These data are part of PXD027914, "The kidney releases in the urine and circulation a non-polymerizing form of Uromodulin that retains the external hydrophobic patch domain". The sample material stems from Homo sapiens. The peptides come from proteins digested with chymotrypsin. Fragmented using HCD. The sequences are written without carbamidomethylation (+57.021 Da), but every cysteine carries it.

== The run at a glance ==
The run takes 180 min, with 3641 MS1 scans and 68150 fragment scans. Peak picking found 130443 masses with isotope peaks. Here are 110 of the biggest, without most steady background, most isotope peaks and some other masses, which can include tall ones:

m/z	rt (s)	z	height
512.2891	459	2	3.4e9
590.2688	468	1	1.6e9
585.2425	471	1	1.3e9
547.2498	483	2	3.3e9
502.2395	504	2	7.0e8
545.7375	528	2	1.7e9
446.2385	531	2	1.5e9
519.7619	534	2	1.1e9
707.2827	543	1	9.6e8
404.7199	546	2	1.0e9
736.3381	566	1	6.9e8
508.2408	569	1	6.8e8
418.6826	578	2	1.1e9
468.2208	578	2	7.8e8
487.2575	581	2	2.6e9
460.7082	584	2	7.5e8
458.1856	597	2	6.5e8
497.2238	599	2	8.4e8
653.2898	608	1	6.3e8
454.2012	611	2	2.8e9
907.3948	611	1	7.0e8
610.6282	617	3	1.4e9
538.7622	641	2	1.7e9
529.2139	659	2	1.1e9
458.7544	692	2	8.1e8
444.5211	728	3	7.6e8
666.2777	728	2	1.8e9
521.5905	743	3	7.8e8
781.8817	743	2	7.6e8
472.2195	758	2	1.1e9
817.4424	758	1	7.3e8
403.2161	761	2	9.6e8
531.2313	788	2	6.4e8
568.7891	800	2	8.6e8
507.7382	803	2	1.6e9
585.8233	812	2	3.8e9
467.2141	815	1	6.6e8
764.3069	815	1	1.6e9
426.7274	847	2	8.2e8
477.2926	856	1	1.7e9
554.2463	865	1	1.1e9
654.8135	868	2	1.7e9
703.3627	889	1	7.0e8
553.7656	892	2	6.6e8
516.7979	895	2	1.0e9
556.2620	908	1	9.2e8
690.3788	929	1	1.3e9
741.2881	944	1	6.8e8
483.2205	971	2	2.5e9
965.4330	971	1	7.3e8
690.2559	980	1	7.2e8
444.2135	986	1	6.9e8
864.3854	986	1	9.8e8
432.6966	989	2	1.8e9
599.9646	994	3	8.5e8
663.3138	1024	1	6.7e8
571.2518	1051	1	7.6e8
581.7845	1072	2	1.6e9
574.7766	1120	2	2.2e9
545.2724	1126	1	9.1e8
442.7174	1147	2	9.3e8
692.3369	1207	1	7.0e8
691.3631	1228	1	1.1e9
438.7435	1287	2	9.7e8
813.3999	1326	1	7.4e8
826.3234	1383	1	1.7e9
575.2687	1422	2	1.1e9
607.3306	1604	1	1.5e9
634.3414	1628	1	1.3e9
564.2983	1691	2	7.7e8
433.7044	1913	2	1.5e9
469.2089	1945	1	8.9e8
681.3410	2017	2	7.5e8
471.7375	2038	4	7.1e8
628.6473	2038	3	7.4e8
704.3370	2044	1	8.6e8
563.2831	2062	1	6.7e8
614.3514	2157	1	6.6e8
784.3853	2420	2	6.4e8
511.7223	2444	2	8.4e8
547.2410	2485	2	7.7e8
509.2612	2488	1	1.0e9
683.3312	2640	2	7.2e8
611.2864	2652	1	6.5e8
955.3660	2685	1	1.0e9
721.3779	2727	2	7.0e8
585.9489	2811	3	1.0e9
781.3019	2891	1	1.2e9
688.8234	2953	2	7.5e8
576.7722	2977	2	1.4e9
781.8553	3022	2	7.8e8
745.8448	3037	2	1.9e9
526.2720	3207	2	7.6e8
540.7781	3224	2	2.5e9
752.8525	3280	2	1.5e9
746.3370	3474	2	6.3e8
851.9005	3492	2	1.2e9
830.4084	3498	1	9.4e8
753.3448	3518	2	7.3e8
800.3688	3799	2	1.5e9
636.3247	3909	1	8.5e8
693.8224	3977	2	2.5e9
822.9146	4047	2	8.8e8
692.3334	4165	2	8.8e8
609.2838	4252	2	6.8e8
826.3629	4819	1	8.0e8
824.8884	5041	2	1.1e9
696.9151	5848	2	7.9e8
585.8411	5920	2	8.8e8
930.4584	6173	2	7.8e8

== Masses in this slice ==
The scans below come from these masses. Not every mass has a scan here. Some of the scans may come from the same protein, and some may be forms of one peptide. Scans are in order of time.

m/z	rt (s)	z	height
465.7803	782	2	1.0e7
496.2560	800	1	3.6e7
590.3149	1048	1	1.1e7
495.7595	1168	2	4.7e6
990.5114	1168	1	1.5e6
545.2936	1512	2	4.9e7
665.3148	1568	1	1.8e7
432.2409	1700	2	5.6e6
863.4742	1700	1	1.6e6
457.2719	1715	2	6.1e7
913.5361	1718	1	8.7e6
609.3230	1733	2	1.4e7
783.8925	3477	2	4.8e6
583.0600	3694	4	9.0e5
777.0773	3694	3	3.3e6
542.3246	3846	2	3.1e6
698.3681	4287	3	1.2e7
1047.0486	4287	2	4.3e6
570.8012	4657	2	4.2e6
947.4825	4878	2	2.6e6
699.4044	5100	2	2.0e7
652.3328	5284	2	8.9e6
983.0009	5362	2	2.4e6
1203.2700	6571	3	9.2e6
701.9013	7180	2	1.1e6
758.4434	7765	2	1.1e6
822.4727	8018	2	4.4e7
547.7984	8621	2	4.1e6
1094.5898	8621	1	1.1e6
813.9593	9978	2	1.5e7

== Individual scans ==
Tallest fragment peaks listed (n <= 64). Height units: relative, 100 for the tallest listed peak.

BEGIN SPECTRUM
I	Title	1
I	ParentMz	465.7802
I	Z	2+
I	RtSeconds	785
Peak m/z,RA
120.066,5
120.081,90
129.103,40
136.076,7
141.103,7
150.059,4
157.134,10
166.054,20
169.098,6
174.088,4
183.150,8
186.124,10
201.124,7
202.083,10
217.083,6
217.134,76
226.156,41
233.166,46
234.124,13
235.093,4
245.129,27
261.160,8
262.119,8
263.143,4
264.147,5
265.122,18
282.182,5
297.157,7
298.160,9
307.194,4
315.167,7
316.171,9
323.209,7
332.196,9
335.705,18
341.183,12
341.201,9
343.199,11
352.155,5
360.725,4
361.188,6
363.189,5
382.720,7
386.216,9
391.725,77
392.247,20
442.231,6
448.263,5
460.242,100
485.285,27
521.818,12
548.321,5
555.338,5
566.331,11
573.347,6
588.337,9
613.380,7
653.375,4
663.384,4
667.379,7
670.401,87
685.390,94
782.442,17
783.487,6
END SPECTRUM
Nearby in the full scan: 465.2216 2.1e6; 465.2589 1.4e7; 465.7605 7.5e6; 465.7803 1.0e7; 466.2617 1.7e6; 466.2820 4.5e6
Leading candidate: FLGKVNRP
P(correct): 99%
Protein: Plasma serine protease inhibitor (SERPINA5, P05154)
Explained peaks:
ion	m/z
Imm-F	120.081
a2	233.166
b2	261.160
y5++	307.194
y6++	335.705
y3	386.216
y7++	392.247
y4	485.285
y5	613.380
y6-NH3	653.375
y6	670.401
y7	783.487

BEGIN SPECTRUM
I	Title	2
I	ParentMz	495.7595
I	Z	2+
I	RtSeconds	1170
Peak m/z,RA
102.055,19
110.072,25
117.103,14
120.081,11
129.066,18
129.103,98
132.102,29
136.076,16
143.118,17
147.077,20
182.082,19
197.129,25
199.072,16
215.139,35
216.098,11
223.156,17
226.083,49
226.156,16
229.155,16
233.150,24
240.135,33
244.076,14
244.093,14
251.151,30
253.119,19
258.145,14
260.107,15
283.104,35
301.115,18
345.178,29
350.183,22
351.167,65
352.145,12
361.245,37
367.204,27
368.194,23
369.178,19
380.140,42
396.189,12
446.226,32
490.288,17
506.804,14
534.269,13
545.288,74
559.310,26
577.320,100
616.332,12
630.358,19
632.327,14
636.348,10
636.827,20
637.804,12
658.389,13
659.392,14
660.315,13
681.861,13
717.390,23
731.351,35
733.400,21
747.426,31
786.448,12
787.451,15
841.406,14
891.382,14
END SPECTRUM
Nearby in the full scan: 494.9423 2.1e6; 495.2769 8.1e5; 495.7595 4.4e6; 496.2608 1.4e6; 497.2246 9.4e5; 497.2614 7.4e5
Leading candidate: ENGLSEKTL
P(correct): 99%
Protein: Plasma serine protease inhibitor (SERPINA5, P05154)
Explained peaks:
ion	m/z
a1	102.055
y1	132.102
y2-H2O	215.139
a2	216.098
b2-H2O	226.083
y2	233.150
int. GLS-H2O	240.135
b2	244.093
int. GLS	258.145
b3-H2O	283.104
b3	301.115
int. SEK	345.178
y3	361.245
b4-H2O	396.189
int. SEKT	446.226
y4	490.288
y5-H2O	559.310
y5	577.320
y7	747.426
b8-H2O	841.406

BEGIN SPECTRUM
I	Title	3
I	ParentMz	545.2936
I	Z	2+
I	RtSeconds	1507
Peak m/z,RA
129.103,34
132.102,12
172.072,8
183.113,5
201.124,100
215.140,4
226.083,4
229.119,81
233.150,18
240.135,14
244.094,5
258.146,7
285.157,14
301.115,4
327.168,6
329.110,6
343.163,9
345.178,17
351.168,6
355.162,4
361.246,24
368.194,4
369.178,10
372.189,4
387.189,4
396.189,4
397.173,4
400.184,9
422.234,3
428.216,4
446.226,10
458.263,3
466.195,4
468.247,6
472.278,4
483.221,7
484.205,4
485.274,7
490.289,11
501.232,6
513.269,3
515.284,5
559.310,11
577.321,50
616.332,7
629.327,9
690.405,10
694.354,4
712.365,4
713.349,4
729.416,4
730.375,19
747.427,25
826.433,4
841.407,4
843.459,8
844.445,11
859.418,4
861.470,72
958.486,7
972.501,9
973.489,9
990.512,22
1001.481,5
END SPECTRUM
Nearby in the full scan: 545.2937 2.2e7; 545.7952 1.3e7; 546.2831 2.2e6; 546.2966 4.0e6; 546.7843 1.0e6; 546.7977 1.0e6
Against scan 2, this peptide measures about 99.07 Da heavier. Shared peaks include that scan's y1, y2, y3, y4, y5 and y7. Moved by the same mass: scan 2's b2 to 343.163 (b3 here), b3 to 400.184 (b4 here).
Leading candidate: VENGLSEKTL
P(correct): 99%
Protein: Plasma serine protease inhibitor (SERPINA5, P05154)
Explained peaks:
ion	m/z
y1	132.102
int. NG	172.072
a2	201.124
y2-H2O	215.140
int. EN-H2O	226.083
b2	229.119
y2	233.150
int. EK-H2O	240.135
int. EN	244.094
int. EK	258.146
int. NGL	285.157
int. ENG	301.115
int. SEK-H2O	327.168
b3	343.163
int. SEK	345.178
y3	361.246
a4	372.189
int. GLSE	387.189
b4	400.184
y8-H2O++	422.234
int. SEKT	446.226
int. LSEK	458.263
y4-H2O	472.278
a5	485.274
y4	490.289
b5	513.269
y5-H2O	559.310
y5	577.321
y6	690.405
y7-H2O	729.416
y7	747.427
y8-H2O	843.459
y8-NH3	844.445
y8	861.470
b9	958.486
y9-H2O	972.501
y9-NH3	973.489
y9	990.512

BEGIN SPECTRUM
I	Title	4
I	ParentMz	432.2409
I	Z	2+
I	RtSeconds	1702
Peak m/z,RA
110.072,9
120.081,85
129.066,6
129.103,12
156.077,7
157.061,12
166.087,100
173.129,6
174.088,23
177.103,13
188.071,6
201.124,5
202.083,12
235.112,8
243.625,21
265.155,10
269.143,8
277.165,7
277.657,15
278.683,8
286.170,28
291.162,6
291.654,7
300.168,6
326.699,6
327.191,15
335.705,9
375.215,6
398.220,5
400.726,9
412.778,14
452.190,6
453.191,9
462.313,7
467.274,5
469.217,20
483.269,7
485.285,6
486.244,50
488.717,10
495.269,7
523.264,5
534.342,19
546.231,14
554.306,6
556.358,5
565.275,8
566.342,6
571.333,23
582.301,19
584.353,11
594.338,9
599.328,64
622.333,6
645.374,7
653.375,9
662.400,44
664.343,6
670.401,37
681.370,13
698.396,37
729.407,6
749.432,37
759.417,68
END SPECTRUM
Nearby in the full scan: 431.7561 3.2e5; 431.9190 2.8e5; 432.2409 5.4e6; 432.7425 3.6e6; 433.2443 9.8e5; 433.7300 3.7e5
Leading candidate: NSQRLVF
P(correct): 95%
Protein: Plasma serine protease inhibitor (SERPINA5, P05154)
Explained peaks:
ion	m/z
Imm-F	120.081
y1	166.087
a2	174.088
b2	202.083
b4-NH3++	235.112
b4++	243.625
y2	265.155
b5-H2O++	291.162
b5-NH3++	291.654
b5++	300.168
b4-NH3	469.217
int. SQRL	485.285
b4	486.244
y4	534.342
a5	571.333
b5-NH3	582.301
b5	599.328
y5-NH3	645.374
y5	662.400
a6	670.401
b6-NH3	681.370
b6	698.396
y6	749.432

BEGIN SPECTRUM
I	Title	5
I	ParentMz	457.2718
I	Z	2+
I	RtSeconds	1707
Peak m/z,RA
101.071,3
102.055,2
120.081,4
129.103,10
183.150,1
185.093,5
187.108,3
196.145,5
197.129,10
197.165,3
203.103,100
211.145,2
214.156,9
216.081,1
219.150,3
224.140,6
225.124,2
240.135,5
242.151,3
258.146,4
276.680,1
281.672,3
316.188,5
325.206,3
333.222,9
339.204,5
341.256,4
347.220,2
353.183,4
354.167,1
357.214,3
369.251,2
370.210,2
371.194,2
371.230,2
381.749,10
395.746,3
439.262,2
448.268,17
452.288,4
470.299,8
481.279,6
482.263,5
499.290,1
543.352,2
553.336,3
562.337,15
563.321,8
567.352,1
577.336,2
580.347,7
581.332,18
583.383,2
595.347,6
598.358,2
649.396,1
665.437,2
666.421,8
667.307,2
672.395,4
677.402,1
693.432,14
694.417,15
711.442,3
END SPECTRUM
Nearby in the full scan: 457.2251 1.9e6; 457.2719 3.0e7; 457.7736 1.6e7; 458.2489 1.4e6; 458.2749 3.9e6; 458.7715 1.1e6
Leading candidate: QLEKVLPS
P(correct): 99%
Protein: Plasma serine protease inhibitor (SERPINA5, P05154)
Explained peaks:
ion	m/z
a1	101.071
Imm-E	102.055
int. LP-CO	183.150
y2-H2O	185.093
y2	203.103
int. LP	211.145
a2	214.156
b2-H2O	224.140
b2-NH3	225.124
int. EK-H2O	240.135
b2	242.151
int. EK	258.146
y3	316.188
int. EKV-H2O	339.204
int. KVL	341.256
b6-H2O++	347.220
b3-H2O	353.183
b3-NH3	354.167
int. EKV	357.214
b3	371.194
int. LEK	371.230
b7-H2O++	395.746
p-H2O++	448.268
int. LEKV	470.299
b4-H2O	481.279
b4-NH3	482.263
b4	499.290
y5	543.352
b5-H2O	580.347
b5-NH3	581.332
b5	598.358
y6	672.395
b6-H2O	693.432
b6-NH3	694.417
b6	711.442

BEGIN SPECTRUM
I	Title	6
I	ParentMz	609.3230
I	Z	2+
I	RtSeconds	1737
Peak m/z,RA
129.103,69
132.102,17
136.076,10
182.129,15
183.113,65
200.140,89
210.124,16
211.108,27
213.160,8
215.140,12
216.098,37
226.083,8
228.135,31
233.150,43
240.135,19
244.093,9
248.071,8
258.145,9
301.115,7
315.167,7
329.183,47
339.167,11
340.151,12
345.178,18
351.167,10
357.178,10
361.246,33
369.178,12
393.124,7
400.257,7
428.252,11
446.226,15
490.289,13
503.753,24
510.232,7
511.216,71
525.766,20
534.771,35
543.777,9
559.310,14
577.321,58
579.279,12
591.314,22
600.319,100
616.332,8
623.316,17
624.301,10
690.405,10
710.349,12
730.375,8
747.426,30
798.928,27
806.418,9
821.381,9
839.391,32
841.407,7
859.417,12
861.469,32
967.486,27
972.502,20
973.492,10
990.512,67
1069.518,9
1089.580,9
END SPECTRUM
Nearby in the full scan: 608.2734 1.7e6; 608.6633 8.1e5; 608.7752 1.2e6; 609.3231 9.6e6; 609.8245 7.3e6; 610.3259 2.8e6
Compared with scan 3, the neutral mass is about 128.06 Da heavier. Shared peaks include that scan's y2, y3, y4, y5, y6, y7, y8 and y9. Moved by the same mass: scan 3's b2 to 357.178 (b3 here).
Leading candidate: QVENGLSEKTL
P(correct): 99%
Protein: Plasma serine protease inhibitor (SERPINA5, P05154)
Explained peaks:
ion	m/z
y1	132.102
a2	200.140
b2-H2O	210.124
b2-NH3	211.108
y2-H2O	215.140
int. EN-CO	216.098
int. EN-H2O	226.083
b2	228.135
y2	233.150
int. EK-H2O	240.135
int. EN	244.093
int. EK	258.145
int. ENG	301.115
a3	329.183
b3-H2O	339.167
b3-NH3	340.151
int. SEK	345.178
b3	357.178
y3	361.246
int. SEKT	446.226
y4	490.289
b5-H2O	510.232
b5-NH3	511.216
b10-H2O++	534.771
b10++	543.777
y5-H2O	559.310
y5	577.321
p-H2O++	600.319
b6-H2O	623.316
b6-NH3	624.301
y6	690.405
b7-H2O	710.349
y7	747.426
b8-H2O	839.391
y8	861.469
b9-H2O	967.486
y9-H2O	972.502
y9-NH3	973.492
y9	990.512
b10-NH3	1069.518
y10	1089.580

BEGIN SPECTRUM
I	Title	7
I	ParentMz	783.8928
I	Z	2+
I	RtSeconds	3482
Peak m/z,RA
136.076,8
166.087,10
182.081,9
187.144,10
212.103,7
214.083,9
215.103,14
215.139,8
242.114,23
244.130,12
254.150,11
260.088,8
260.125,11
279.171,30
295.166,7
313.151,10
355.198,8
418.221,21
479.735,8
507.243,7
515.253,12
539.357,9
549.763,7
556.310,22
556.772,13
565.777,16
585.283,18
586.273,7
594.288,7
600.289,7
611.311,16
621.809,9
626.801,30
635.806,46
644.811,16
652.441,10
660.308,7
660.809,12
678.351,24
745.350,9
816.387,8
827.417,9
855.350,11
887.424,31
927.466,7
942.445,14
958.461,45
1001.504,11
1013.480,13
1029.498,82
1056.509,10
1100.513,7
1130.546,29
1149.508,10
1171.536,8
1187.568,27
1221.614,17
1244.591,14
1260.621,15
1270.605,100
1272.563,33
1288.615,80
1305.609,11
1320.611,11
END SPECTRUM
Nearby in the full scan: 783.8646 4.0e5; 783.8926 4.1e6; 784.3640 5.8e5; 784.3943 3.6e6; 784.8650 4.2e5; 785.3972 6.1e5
Leading candidate: VDESGTRAAAATGTIF
P(correct): 99%
Protein: Plasma serine protease inhibitor (SERPINA5, P05154)
Explained peaks:
ion	m/z
y1	166.087
int. TI-CO	187.144
b2	215.103
int. TI	215.139
int. TGT-H2O	242.114
int. AAT	244.130
int. TGT	260.125
y2	279.171
b10++	479.735
b11++	515.253
b12-H2O++	556.772
b12++	565.777
b13-H2O++	585.283
b13++	594.288
b14-H2O++	635.806
b14++	644.811
b7	745.350
b8	816.387
b9	887.424
b10	958.461
a11	1001.504
b11	1029.498
b12	1130.546
b13	1187.568
a14	1260.621
b14-H2O	1270.605
b14	1288.615

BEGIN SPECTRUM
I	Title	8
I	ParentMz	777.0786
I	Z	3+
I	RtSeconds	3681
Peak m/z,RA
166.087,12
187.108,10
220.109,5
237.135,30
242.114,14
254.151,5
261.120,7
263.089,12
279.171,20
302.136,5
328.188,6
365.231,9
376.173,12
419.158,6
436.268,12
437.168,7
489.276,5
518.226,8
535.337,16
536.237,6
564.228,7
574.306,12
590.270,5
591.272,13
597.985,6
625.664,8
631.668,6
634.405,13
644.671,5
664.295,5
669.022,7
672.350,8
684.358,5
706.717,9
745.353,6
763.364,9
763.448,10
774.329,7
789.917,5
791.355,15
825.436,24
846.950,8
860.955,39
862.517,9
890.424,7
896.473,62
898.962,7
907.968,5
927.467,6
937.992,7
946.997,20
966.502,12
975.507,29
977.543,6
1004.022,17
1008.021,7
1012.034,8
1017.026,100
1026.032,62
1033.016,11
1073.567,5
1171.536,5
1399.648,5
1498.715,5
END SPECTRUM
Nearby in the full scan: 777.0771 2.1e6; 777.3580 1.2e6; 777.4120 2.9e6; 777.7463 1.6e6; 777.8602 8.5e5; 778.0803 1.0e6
Relative to scan 7, this peptide measures about 762.44 Da heavier. The peaks in common include scan 7's y1 and y2. Moved by the same mass, divided by the ion's charge: scan 7's b2 to 977.543 (b9 here), b10++ to 860.955 (b17++ here), b11++ to 896.473 (b18++ here), b12++ to 946.997 (b19++ here), b13++ to 975.507 (b20++ here).
Leading candidate: VHKAVVEVDESGTRAAAATGTIF
P(correct): 99%
Protein: Plasma serine protease inhibitor (SERPINA5, P05154)
Explained peaks:
ion	m/z
y1	166.087
b2	237.135
y2	279.171
int. VVE	328.188
b3	365.231
b4	436.268
b9++	489.276
b5	535.337
b6	634.405
b7	763.448
b15++	789.917
b16++	825.436
b17++	860.955
b8	862.517
b18++	896.473
b19-H2O++	937.992
b19++	946.997
b20-H2O++	966.502
b20++	975.507
b9	977.543
b21-H2O++	1017.026
b21++	1026.032
b22-H2O++	1073.567

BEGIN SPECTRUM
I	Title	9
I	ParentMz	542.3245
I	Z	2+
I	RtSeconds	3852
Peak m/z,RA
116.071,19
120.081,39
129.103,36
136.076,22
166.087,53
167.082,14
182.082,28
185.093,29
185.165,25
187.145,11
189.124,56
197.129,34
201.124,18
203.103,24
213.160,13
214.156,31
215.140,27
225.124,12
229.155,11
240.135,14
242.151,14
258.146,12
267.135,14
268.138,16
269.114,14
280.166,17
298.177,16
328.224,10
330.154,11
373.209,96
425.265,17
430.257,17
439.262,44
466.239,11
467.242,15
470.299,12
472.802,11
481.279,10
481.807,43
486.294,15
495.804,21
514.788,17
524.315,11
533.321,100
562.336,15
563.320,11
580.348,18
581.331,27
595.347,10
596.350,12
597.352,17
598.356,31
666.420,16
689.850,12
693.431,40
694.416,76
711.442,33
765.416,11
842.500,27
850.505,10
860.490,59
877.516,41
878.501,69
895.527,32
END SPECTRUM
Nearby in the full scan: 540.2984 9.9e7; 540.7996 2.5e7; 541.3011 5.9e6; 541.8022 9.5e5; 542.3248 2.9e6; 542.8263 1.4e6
Compared with scan 5, the neutral mass is about 170.11 Da heavier. Shared peaks include that scan's b2, b5 and b6. Shifted by that mass: scan 5's y2 to 373.209 (y4 here), y3 to 486.294 (y5 here), y6 to 842.500 (y8 here).
Leading candidate: QLEKVLPSLG
P(correct): 90%
Protein: Plasma serine protease inhibitor (SERPINA5, P05154)
Explained peaks:
ion	m/z
int. PS-H2O	167.082
int. PS	185.093
int. VL-CO	185.165
y2	189.124
int. SL	201.124
int. VL	213.160
a2	214.156
b2-NH3	225.124
b2	242.151
y3-H2O	258.146
int. LPS-H2O	280.166
int. LPS	298.177
y4	373.209
b8-H2O++	439.262
int. LEKV	470.299
b4-H2O	481.279
y5	486.294
b9-H2O++	495.804
p-H2O++	533.321
b5-H2O	580.348
b5-NH3	581.331
b5	598.356
b6-H2O	693.431
b6-NH3	694.416
b6	711.442
y8	842.500
b8-H2O	877.516
b8-NH3	878.501
b8	895.527

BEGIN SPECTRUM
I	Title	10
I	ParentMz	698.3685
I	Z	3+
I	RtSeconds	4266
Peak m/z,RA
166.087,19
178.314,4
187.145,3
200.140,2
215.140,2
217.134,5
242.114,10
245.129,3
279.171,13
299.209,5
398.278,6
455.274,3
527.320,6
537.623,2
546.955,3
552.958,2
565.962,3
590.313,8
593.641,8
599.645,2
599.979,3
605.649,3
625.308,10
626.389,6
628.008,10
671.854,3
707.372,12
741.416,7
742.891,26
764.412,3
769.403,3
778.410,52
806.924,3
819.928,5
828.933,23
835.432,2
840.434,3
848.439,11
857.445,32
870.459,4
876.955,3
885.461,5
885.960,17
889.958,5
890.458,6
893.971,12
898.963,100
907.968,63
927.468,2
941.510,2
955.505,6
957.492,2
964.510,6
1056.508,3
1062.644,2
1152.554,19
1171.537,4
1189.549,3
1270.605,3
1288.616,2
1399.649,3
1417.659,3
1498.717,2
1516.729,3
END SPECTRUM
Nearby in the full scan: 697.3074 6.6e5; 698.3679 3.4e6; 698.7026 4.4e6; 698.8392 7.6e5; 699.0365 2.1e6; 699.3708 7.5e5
Against scan 8, the neutral mass is about 236.13 Da lighter. Recurring here: that scan's y1 and y2. Moved by the same mass: scan 8's b4 to 200.140 (b2 here), b5 to 299.209 (b3 here), b6 to 398.278 (b4 here), b7 to 527.320 (b5 here), b8 to 626.389 (b6 here).
Leading candidate: KAVVEVDESGTRAAAATGTIF
P(correct): 99%
Protein: Plasma serine protease inhibitor (SERPINA5, P05154)
Explained peaks:
ion	m/z
y1	166.087
int. TI-CO	187.145
b2	200.140
int. TI	215.140
y2	279.171
b3	299.209
b4	398.278
b5	527.320
b6	626.389
b13++	671.854
b14++	707.372
b7	741.416
b15++	742.891
b16-H2O++	769.403
b16++	778.410
b17-H2O++	819.928
b17++	828.933
b18-H2O++	848.439
b18++	857.445
b8	870.459
b19-H2O++	898.963
b19++	907.968
b20-H2O++	955.505
b9	957.492
b20++	964.510

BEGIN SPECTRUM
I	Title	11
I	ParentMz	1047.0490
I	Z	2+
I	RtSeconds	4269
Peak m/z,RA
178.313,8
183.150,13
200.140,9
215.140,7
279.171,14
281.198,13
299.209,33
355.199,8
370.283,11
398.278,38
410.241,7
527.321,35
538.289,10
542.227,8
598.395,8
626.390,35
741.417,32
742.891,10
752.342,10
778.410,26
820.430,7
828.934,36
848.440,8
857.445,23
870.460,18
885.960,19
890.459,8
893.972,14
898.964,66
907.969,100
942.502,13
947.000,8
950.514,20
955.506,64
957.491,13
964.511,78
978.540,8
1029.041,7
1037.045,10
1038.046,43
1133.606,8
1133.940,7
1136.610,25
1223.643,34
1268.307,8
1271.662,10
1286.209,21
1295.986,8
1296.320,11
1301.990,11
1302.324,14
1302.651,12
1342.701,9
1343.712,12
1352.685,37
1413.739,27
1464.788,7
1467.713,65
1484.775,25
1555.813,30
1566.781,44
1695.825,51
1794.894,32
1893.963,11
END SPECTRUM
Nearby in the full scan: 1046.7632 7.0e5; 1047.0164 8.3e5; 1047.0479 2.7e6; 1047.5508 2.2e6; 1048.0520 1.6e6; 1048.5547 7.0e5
Same neutral mass as scan 10, at another charge and at about the same time. Shared peaks include scan 10's b9, b15++, b16++, b17++, b18++, b19++, b20++ and y2.
Leading candidate: KAVVEVDESGTRAAAATGTIF
P(correct): 99%
Protein: Plasma serine protease inhibitor (SERPINA5, P05154)
Explained peaks:
ion	m/z
b2	200.140
int. TI	215.140
y2	279.171
b3-H2O	281.198
b3	299.209
a4	370.283
b4	398.278
b5	527.321
y5	538.289
a6	598.395
b6	626.390
b7	741.417
b15++	742.891
b16++	778.410
b17++	828.934
b18-H2O++	848.440
b18++	857.445
b8	870.460
b19-H2O++	898.964
b19++	907.969
b20-H2O++	955.506
b9	957.491
b20++	964.511
y10	978.540
p-H2O++	1038.046
y12	1136.610
y13	1223.643
b12	1271.662
b13	1342.701
b13 isotope	1343.712
y14	1352.685
b14	1413.739
y15	1467.713
b15	1484.775
b16	1555.813
y16	1566.781
y17	1695.825
y18	1794.894
y19	1893.963

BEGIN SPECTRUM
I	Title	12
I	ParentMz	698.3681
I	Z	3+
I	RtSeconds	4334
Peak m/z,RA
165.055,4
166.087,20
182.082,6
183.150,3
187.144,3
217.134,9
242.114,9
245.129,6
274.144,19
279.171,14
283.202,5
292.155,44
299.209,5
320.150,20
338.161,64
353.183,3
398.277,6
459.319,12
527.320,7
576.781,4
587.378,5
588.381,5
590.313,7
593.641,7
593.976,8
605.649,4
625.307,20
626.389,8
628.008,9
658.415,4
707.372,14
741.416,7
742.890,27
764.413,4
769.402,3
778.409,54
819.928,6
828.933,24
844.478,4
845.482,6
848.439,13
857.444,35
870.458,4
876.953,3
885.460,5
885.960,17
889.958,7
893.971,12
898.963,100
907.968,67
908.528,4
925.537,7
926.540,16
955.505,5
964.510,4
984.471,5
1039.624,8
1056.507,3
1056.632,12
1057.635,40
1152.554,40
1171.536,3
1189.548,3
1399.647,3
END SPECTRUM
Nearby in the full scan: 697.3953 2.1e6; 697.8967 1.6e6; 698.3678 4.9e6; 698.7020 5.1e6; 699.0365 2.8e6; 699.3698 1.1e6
Same neutral mass as scan 11, in a different charge state. The peaks in common include scan 11's b8, b15++, b16++, b17++, b18++, b19++, b20++ and y2.
Leading candidate: KAVVEVDESGTRAAAATGTIF
P(correct): 99%
Protein: Plasma serine protease inhibitor (SERPINA5, P05154)
Explained peaks:
ion	m/z
y1	166.087
y2	279.171
b3	299.209
b4	398.277
b5	527.320
b6	626.389
b14++	707.372
b7	741.416
b15++	742.890
b16-H2O++	769.402
b16++	778.409
b17-H2O++	819.928
b17++	828.933
b18-H2O++	848.439
b18++	857.444
b8	870.458
b19-H2O++	898.963
b19++	907.968
b20-H2O++	955.505
b20++	964.510

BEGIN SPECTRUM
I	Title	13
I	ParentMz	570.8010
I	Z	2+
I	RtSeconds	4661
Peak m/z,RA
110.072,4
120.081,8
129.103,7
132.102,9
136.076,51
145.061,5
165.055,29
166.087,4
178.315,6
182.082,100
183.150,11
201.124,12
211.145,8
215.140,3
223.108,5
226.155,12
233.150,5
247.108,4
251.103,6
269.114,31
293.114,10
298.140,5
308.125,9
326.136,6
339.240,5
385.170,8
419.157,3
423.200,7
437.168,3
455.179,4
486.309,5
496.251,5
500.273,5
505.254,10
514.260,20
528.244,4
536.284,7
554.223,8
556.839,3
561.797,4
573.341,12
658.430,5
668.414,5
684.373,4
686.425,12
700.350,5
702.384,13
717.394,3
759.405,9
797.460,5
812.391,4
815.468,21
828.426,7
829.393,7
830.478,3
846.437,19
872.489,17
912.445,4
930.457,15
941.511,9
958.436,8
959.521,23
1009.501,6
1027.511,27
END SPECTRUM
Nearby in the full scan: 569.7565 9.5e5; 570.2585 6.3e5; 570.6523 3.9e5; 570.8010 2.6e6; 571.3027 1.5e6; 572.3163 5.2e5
Leading candidate: LPKFSIEGSY
P(correct): 99%
Protein: Plasma serine protease inhibitor (SERPINA5, P05154)
Explained peaks:
ion	m/z
Imm-F	120.081
Imm-Y	136.076
int. GS	145.061
y1	182.082
a2	183.150
int. SI	201.124
b2	211.145
int. PK	226.155
y2-H2O	251.103
y2	269.114
y3-H2O	308.125
y3	326.136
b3	339.240
y4-H2O	437.168
y4	455.179
b4	486.309
y9-H2O++	505.254
y9++	514.260
p-H2O++	561.797
b5	573.341
a6	658.430
b6-H2O	668.414
b6	686.425
int. PKFSIE	702.384
b7-H2O	797.460
b7	815.468
b8	872.489
y8-H2O	912.445
y8	930.457
b9-H2O	941.511
b9	959.521
y9-H2O	1009.501
y9	1027.511

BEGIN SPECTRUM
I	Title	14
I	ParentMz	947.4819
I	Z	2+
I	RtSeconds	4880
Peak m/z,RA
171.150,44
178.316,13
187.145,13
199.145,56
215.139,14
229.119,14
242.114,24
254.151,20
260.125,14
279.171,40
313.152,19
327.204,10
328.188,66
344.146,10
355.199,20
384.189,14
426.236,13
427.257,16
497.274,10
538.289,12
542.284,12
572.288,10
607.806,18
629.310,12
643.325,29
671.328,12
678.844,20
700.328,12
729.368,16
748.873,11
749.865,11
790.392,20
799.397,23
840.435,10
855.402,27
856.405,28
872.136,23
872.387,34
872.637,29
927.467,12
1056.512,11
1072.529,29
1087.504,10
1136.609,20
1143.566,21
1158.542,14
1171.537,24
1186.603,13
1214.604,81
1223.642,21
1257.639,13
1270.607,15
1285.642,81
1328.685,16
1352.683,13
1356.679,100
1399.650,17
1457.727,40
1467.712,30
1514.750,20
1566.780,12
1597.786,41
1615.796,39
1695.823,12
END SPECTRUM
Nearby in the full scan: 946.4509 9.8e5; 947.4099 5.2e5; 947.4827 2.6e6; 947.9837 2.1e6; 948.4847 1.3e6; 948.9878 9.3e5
Relative to scan 12, the neutral mass is about 199.13 Da lighter. Recurring here: scan 12's y2. Moved by the same mass: that scan's b4 to 199.145 (b2 here), b5 to 328.188 (b3 here), b6 to 427.257 (b4 here), b7 to 542.284 (b5 here), b8 to 671.328 (b6 here).
Leading candidate: VVEVDESGTRAAAATGTIF
P(correct): 99%
Protein: Plasma serine protease inhibitor (SERPINA5, P05154)
Explained peaks:
ion	m/z
a2	171.150
int. TI-CO	187.145
b2	199.145
int. TI	215.139
int. VE	229.119
int. TGT-H2O	242.114
int. TGT	260.125
y2	279.171
b3	328.188
int. EVD	344.146
b4	427.257
y5	538.289
b5	542.284
b11++	572.288
b12++	607.806
b13++	643.325
b6	671.328
b14++	678.844
b15++	729.368
b16-H2O++	748.873
b17-H2O++	799.397
b10	1072.529
y12	1136.609
b11	1143.566
a12	1186.603
b12	1214.604
y13	1223.642
b13	1285.642
a14	1328.685
y14	1352.683
b14	1356.679
b15	1457.727
y15	1467.712
b16	1514.750
y16	1566.780
b17-H2O	1597.786
b17	1615.796
y17	1695.823

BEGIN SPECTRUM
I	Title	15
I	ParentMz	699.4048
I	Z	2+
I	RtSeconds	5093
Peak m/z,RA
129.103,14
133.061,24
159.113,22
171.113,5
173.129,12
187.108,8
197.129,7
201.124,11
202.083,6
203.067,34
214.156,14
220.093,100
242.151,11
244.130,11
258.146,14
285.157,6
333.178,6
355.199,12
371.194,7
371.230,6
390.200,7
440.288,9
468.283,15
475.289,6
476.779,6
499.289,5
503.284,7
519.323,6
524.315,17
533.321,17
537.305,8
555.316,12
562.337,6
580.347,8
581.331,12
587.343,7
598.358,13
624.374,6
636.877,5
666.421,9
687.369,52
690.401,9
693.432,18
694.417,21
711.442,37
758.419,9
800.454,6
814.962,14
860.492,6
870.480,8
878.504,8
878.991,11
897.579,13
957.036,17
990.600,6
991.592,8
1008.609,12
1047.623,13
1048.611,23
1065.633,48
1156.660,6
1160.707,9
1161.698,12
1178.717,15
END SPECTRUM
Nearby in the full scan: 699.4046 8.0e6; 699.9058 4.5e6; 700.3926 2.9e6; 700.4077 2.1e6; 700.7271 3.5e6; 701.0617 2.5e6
Against scan 9, the neutral mass is about 314.16 Da heavier. Recurring here: scan 9's b2, b5 and b6. Moved by the same mass: that scan's y2 to 503.284 (y5 here), y4 to 687.369 (y7 here), y5 to 800.454 (y8 here), y8 to 1156.660 (y11 here).
Leading candidate: QLEKVLPSLGISN
P(correct): 99%
Protein: Plasma serine protease inhibitor (SERPINA5, P05154)
Explained peaks:
ion	m/z
y1	133.061
int. LG	171.113
int. SL-CO	173.129
int. SL	201.124
y2-H2O	202.083
y2-NH3	203.067
a2	214.156
y2	220.093
b2	242.151
int. EK	258.146
y3	333.178
int. PSLG	355.199
b3	371.194
int. LEK	371.230
y4	390.200
int. PSLGI	468.283
b4	499.289
y5	503.284
b10-H2O++	524.315
b10++	533.321
int. PSLGIS	555.316
b5-H2O	580.347
b5-NH3	581.331
b5	598.358
b12-H2O++	624.374
y7	687.369
p-H2O++	690.401
b6-H2O	693.432
b6-NH3	694.417
b6	711.442
y8	800.454
b8-NH3	878.504
b9-H2O	990.600
b9-NH3	991.592
b9	1008.609
b10-H2O	1047.623
b10-NH3	1048.611
b10	1065.633
y11	1156.660
b11-H2O	1160.707
b11-NH3	1161.698
b11	1178.717

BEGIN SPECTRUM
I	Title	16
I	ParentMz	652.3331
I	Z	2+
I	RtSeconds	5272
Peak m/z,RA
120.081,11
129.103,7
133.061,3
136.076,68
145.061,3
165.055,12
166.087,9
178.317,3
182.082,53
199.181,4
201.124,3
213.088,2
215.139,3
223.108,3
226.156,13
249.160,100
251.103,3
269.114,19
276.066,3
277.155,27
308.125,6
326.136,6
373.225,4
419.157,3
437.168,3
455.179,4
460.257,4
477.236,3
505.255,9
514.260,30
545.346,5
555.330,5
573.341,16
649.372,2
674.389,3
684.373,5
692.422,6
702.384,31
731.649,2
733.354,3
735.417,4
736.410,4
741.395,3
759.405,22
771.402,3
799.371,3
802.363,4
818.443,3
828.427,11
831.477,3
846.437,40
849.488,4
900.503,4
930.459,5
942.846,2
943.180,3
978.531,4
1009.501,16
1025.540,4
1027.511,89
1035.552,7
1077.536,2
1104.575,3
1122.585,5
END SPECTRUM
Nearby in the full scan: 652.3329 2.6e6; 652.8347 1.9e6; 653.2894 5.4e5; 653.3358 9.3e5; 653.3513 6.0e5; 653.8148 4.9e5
Against scan 13, this peptide measures about 163.06 Da heavier. The peaks in common include scan 13's y1, y2, y3, y4, y8, y9 and y9++. Moved by the same mass: scan 13's b4 to 649.372 (b5 here), b5 to 736.410 (b6 here), b6 to 849.488 (b7 here), b7 to 978.531 (b8 here), b8 to 1035.552 (b9 here).
Leading candidate: YLPKFSIEGSY
P(correct): 99%
Protein: Plasma serine protease inhibitor (SERPINA5, P05154)
Explained peaks:
ion	m/z
Imm-F	120.081
Imm-Y	136.076
int. GS	145.061
y1	182.082
int. SI	201.124
int. PK	226.156
a2	249.160
y2-H2O	251.103
y2	269.114
b2	277.155
y3-H2O	308.125
y3	326.136
int. PKF	373.225
y4-H2O	437.168
y4	455.179
int. PKFS	460.257
int. FSIE	477.236
y9-H2O++	505.255
y9++	514.260
int. PKFSI	573.341
b5	649.372
int. PKFSIE	702.384
b6	736.410
y7	802.363
b7-H2O	831.477
b7	849.488
y8	930.459
b8	978.531
y9-H2O	1009.501
y9	1027.511
b9	1035.552
b10-H2O	1104.575
b10	1122.585

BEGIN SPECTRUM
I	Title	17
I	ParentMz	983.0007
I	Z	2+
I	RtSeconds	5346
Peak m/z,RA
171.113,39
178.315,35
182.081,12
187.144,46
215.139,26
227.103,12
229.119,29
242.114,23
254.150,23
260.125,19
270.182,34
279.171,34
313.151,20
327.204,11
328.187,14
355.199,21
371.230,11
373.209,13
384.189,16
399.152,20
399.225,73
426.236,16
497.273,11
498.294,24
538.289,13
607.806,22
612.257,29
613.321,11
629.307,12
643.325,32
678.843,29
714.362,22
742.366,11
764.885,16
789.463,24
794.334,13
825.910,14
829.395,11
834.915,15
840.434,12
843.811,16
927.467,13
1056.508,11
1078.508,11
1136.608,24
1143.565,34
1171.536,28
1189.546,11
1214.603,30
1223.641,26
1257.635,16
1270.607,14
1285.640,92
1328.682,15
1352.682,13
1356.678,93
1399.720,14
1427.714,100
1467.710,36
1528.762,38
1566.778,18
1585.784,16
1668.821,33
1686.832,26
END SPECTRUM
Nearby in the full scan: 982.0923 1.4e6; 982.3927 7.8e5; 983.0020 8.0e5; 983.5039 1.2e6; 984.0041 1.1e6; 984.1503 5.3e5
Compared with scan 14, the neutral mass is about 71.04 Da heavier. Recurring here: that scan's y2, y5, y12, y13, y14, y15 and y16. Shifted by that mass: that scan's b2 to 270.182 (b3 here), b3 to 399.225 (b4 here), b4 to 498.294 (b5 here), b5 to 613.321 (b6 here), b6 to 742.366 (b7 here).
Leading candidate: AVVEVDESGTRAAAATGTIF
P(correct): 99%
Protein: Plasma serine protease inhibitor (SERPINA5, P05154)
Explained peaks:
ion	m/z
b2	171.113
int. TI-CO	187.144
int. TI	215.139
int. VE	229.119
int. TGT-H2O	242.114
int. TGT	260.125
b3	270.182
y2	279.171
int. VVE	328.187
a4	371.230
int. TGTI	373.209
b4	399.225
b5	498.294
y5	538.289
b12++	607.806
b6	613.321
b13++	643.325
b14++	678.843
b15++	714.362
b7	742.366
b16++	764.885
b8	829.395
b18-H2O++	834.915
y12	1136.608
b11	1143.565
b12	1214.603
y13	1223.641
b13	1285.640
a14	1328.682
y14	1352.682
b14	1356.678
a15	1399.720
b15	1427.714
y15	1467.710
b16	1528.762
y16	1566.778
b17	1585.784
b18-H2O	1668.821
b18	1686.832

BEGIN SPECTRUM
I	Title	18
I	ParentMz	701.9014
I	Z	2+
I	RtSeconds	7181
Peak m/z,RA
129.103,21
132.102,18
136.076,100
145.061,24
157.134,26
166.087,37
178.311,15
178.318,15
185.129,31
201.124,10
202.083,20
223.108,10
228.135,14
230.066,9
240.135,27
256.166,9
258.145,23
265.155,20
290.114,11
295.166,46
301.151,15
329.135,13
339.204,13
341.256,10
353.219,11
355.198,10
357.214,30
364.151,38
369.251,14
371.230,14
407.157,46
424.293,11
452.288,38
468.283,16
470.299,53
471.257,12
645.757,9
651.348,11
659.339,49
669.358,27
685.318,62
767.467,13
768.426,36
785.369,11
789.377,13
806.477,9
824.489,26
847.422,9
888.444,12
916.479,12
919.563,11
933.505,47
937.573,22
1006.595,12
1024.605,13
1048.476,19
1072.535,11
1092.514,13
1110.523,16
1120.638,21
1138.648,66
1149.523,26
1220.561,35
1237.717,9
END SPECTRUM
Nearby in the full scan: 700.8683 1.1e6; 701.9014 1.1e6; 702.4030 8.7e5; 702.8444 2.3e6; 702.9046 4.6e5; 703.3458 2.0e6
Leading candidate: EKVLPSLGISNVF
P(correct): 99%
Protein: Plasma serine protease inhibitor (SERPINA5, P05154)
Explained peaks:
ion	m/z
y1	166.087
b2-H2O	240.135
b2	258.145
y2	265.155
int. SNV	301.151
b3-H2O	339.204
int. KVL	341.256
int. PSLG	355.198
b3	357.214
int. SLGI	371.230
b4-H2O	452.288
int. PSLGI	468.283
b4	470.299
b7	767.467
b8-H2O	806.477
b8	824.489
y9-NH3	916.479
b9-H2O	919.563
y9	933.505
b9	937.573
b10-H2O	1006.595
b10	1024.605
b11-H2O	1120.638
b11	1138.648
b12	1237.717

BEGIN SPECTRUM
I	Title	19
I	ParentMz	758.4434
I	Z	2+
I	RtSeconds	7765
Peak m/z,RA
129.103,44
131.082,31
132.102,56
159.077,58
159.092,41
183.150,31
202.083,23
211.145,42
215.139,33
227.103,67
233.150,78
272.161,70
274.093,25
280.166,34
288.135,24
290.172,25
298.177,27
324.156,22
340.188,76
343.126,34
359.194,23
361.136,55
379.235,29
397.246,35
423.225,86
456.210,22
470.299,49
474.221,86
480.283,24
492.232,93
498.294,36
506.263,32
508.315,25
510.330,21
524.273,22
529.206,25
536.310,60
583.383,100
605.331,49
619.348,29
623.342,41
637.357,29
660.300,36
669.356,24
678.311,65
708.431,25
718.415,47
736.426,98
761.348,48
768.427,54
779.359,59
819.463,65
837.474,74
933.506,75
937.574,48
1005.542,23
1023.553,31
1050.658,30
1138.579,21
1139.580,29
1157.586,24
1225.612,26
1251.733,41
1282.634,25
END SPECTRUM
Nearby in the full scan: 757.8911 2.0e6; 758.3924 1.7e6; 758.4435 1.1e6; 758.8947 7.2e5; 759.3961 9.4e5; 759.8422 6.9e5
Against scan 18, this peptide measures about 113.08 Da heavier. The peaks in common include that scan's y9. Shifted by that mass: that scan's b3 to 470.299 (b4 here), b4 to 583.383 (b5 here), b8 to 937.574 (b9 here), b9 to 1050.658 (b10 here), b11 to 1251.733 (b12 here).
Leading candidate: LEKVLPSLGISNVF
P(correct): 90%
Protein: Plasma serine protease inhibitor (SERPINA5, P05154)
Explained peaks:
ion	m/z
a2	215.139
b4	470.299
b5	583.383
y9	933.506
b9	937.574
b10	1050.658
b12	1251.733

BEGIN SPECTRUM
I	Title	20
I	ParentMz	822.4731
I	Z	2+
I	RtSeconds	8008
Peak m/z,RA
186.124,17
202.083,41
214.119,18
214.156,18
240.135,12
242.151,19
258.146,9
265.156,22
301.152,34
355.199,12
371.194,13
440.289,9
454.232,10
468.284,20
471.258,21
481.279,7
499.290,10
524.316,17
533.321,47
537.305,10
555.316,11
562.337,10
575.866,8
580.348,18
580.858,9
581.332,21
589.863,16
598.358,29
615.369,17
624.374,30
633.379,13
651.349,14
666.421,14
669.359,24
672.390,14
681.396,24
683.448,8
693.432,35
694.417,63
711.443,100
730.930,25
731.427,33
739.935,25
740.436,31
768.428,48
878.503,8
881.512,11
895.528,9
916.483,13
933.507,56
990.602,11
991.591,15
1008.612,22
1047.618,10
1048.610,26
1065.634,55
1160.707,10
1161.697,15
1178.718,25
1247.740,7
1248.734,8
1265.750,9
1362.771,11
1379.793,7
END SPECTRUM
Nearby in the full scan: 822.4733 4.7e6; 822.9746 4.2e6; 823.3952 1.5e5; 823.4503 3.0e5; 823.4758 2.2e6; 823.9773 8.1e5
Compared with scan 19, this peptide measures about 128.06 Da heavier. The peaks in common include that scan's y9. Moved by the same mass: scan 19's b4 to 598.358 (b5 here), b5 to 711.443 (b6 here), b9 to 1065.634 (b10 here), b10 to 1178.718 (b11 here), b12 to 1379.793 (b13 here).
Leading candidate: QLEKVLPSLGISNVF
P(correct): 99%
Protein: Plasma serine protease inhibitor (SERPINA5, P05154)
Explained peaks:
ion	m/z
int. NV-CO	186.124
int. SN	202.083
int. NV	214.119
a2	214.156
int. EK-H2O	240.135
b2	242.151
int. EK	258.146
y2	265.156
int. SNV	301.152
int. PSLG	355.199
b3	371.194
int. PSLGI	468.284
b4-H2O	481.279
b4	499.290
b10-H2O++	524.316
b10++	533.321
int. PSLGIS	555.316
b5-H2O	580.348
b11-H2O++	580.858
b5-NH3	581.332
b11++	589.863
b5	598.358
b12-H2O++	624.374
b12++	633.379
b13-H2O++	681.396
a6	683.448
b6-H2O	693.432
b6-NH3	694.417
b6	711.443
b14-H2O++	730.930
b14-NH3++	731.427
b14++	739.935
b14++ isotope	740.436
b8-NH3	878.503
b8	895.528
y9-NH3	916.483
y9	933.507
b9-H2O	990.602
b9-NH3	991.591
b9	1008.612
b10-H2O	1047.618
b10-NH3	1048.610
b10	1065.634
b11-H2O	1160.707
b11-NH3	1161.697
b11	1178.718
b12-H2O	1247.740
b12-NH3	1248.734
b12	1265.750
b13-NH3	1362.771
b13	1379.793

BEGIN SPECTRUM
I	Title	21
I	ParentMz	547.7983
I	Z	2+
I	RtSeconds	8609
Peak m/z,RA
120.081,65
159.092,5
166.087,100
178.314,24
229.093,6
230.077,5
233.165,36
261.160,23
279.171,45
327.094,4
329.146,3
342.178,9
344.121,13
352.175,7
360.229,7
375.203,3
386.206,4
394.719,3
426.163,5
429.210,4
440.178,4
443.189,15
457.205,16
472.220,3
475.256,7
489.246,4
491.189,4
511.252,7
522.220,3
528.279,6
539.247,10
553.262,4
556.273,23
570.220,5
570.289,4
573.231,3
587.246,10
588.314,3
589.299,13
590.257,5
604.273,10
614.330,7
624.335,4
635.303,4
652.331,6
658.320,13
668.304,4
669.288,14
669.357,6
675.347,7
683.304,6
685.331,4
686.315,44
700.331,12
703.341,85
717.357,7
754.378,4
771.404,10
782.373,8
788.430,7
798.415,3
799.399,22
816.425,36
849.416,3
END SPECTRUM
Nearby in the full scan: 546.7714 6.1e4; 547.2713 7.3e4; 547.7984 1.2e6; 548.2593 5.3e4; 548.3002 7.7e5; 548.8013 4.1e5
Leading candidate: FIVDNNILF
P(correct): 99%
Protein: Plasma serine protease inhibitor (SERPINA5, P05154)
Explained peaks:
ion	m/z
Imm-F	120.081
y1	166.087
int. NN	229.093
int. DN	230.077
a2	233.165
b2	261.160
y2	279.171
int. VDN	329.146
int. NNI	342.178
int. DNN	344.121
b3	360.229
int. VDNN	443.189
int. DNNI	457.205
b4	475.256
b5	589.299
a6	675.347
b6-H2O	685.331
b6-NH3	686.315
b6	703.341
y6-H2O	717.357
a7	788.430
b7-H2O	798.415
b7-NH3	799.399
b7	816.425

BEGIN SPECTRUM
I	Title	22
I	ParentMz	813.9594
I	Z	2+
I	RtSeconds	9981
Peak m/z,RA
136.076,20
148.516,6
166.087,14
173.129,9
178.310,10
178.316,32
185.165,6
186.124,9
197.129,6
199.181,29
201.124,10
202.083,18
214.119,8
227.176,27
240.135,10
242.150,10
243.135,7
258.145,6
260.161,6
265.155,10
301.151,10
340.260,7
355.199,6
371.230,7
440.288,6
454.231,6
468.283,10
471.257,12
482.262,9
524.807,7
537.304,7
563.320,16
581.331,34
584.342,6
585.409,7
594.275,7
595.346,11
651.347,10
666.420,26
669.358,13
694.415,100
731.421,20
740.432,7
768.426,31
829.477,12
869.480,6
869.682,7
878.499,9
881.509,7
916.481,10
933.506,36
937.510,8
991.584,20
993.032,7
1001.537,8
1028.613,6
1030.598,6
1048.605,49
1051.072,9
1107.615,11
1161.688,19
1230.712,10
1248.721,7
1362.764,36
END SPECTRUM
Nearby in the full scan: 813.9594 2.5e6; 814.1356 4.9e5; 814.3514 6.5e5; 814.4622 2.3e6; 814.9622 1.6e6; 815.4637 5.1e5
Relative to scan 20, the neutral mass is about 17.03 Da lighter. Shared peaks include scan 20's y2 and y9. Shifted by that mass: scan 20's b4 to 482.262, b5 to 581.331, b6 to 694.415, b8 to 878.499, b9 to 991.584.
Leading candidate: [Gln->pyro-Glu]-QLEKVLPSLGISNVF
P(correct): 99%
Protein: Plasma serine protease inhibitor (SERPINA5, P05154)
Explained peaks:
ion	m/z
y1	166.087
int. SL-CO	173.129
int. NV-CO	186.124
a2	197.129
int. SL	201.124
int. SN	202.083
int. NV	214.119
int. EK-H2O	240.135
int. LE	243.135
int. EK	258.145
y2	265.155
int. SNV	301.151
int. PSLG	355.199
int. LEK	371.230
int. PSLGI	468.283
b4	482.262
b10++	524.807
b5-H2O	563.320
b5	581.331
a6	666.420
b6	694.415
b14++	731.421
b8	878.499
y9-NH3	916.481
y9	933.506
b9	991.584
b10-H2O	1030.598
b10	1048.605
b11	1161.688
b12-H2O	1230.712
b12	1248.721
b13	1362.764

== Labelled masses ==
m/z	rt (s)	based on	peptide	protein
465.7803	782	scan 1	FLGKVNRP	SERPINA5
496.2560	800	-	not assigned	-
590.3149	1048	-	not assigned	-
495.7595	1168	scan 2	ENGLSEKTL	SERPINA5
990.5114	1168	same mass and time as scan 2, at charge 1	ENGLSEKTL	SERPINA5
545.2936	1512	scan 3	VENGLSEKTL	SERPINA5
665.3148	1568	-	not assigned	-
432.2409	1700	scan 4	NSQRLVF	SERPINA5
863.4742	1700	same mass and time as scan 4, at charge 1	NSQRLVF	SERPINA5
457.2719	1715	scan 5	QLEKVLPS	SERPINA5
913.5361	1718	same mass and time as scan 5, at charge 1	QLEKVLPS	SERPINA5
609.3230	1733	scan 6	QVENGLSEKTL	SERPINA5
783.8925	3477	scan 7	VDESGTRAAAATGTIF	SERPINA5
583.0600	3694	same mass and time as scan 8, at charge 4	VHKAVVEVDESGTRAAAATGTIF	SERPINA5
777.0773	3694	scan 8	VHKAVVEVDESGTRAAAATGTIF	SERPINA5
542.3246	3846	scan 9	QLEKVLPSLG	SERPINA5
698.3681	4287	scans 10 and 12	KAVVEVDESGTRAAAATGTIF	SERPINA5
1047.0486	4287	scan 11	KAVVEVDESGTRAAAATGTIF	SERPINA5
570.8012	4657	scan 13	LPKFSIEGSY	SERPINA5
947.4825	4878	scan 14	VVEVDESGTRAAAATGTIF	SERPINA5
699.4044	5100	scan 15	QLEKVLPSLGISN	SERPINA5
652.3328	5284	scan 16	YLPKFSIEGSY	SERPINA5
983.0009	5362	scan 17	AVVEVDESGTRAAAATGTIF	SERPINA5
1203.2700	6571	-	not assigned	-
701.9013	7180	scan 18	EKVLPSLGISNVF	SERPINA5
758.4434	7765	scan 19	LEKVLPSLGISNVF	SERPINA5
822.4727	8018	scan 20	QLEKVLPSLGISNVF	SERPINA5
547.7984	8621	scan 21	FIVDNNILF	SERPINA5
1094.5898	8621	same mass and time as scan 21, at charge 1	FIVDNNILF	SERPINA5
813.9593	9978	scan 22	[Gln->pyro-Glu]-QLEKVLPSLGISNVF	SERPINA5

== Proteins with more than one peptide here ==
- Scans 1, 2, 3, 4, 5, 6, 7, 8, 9, 10, 11, 12, 13, 14, 15, 16, 17, 18, 19, 20, 21 and 22: 19 peptides of Plasma serine protease inhibitor (SERPINA5, P05154). These scans cover residues 277-287, 302-327, 348-370, 378-384 and 391-406 of its 406 residues.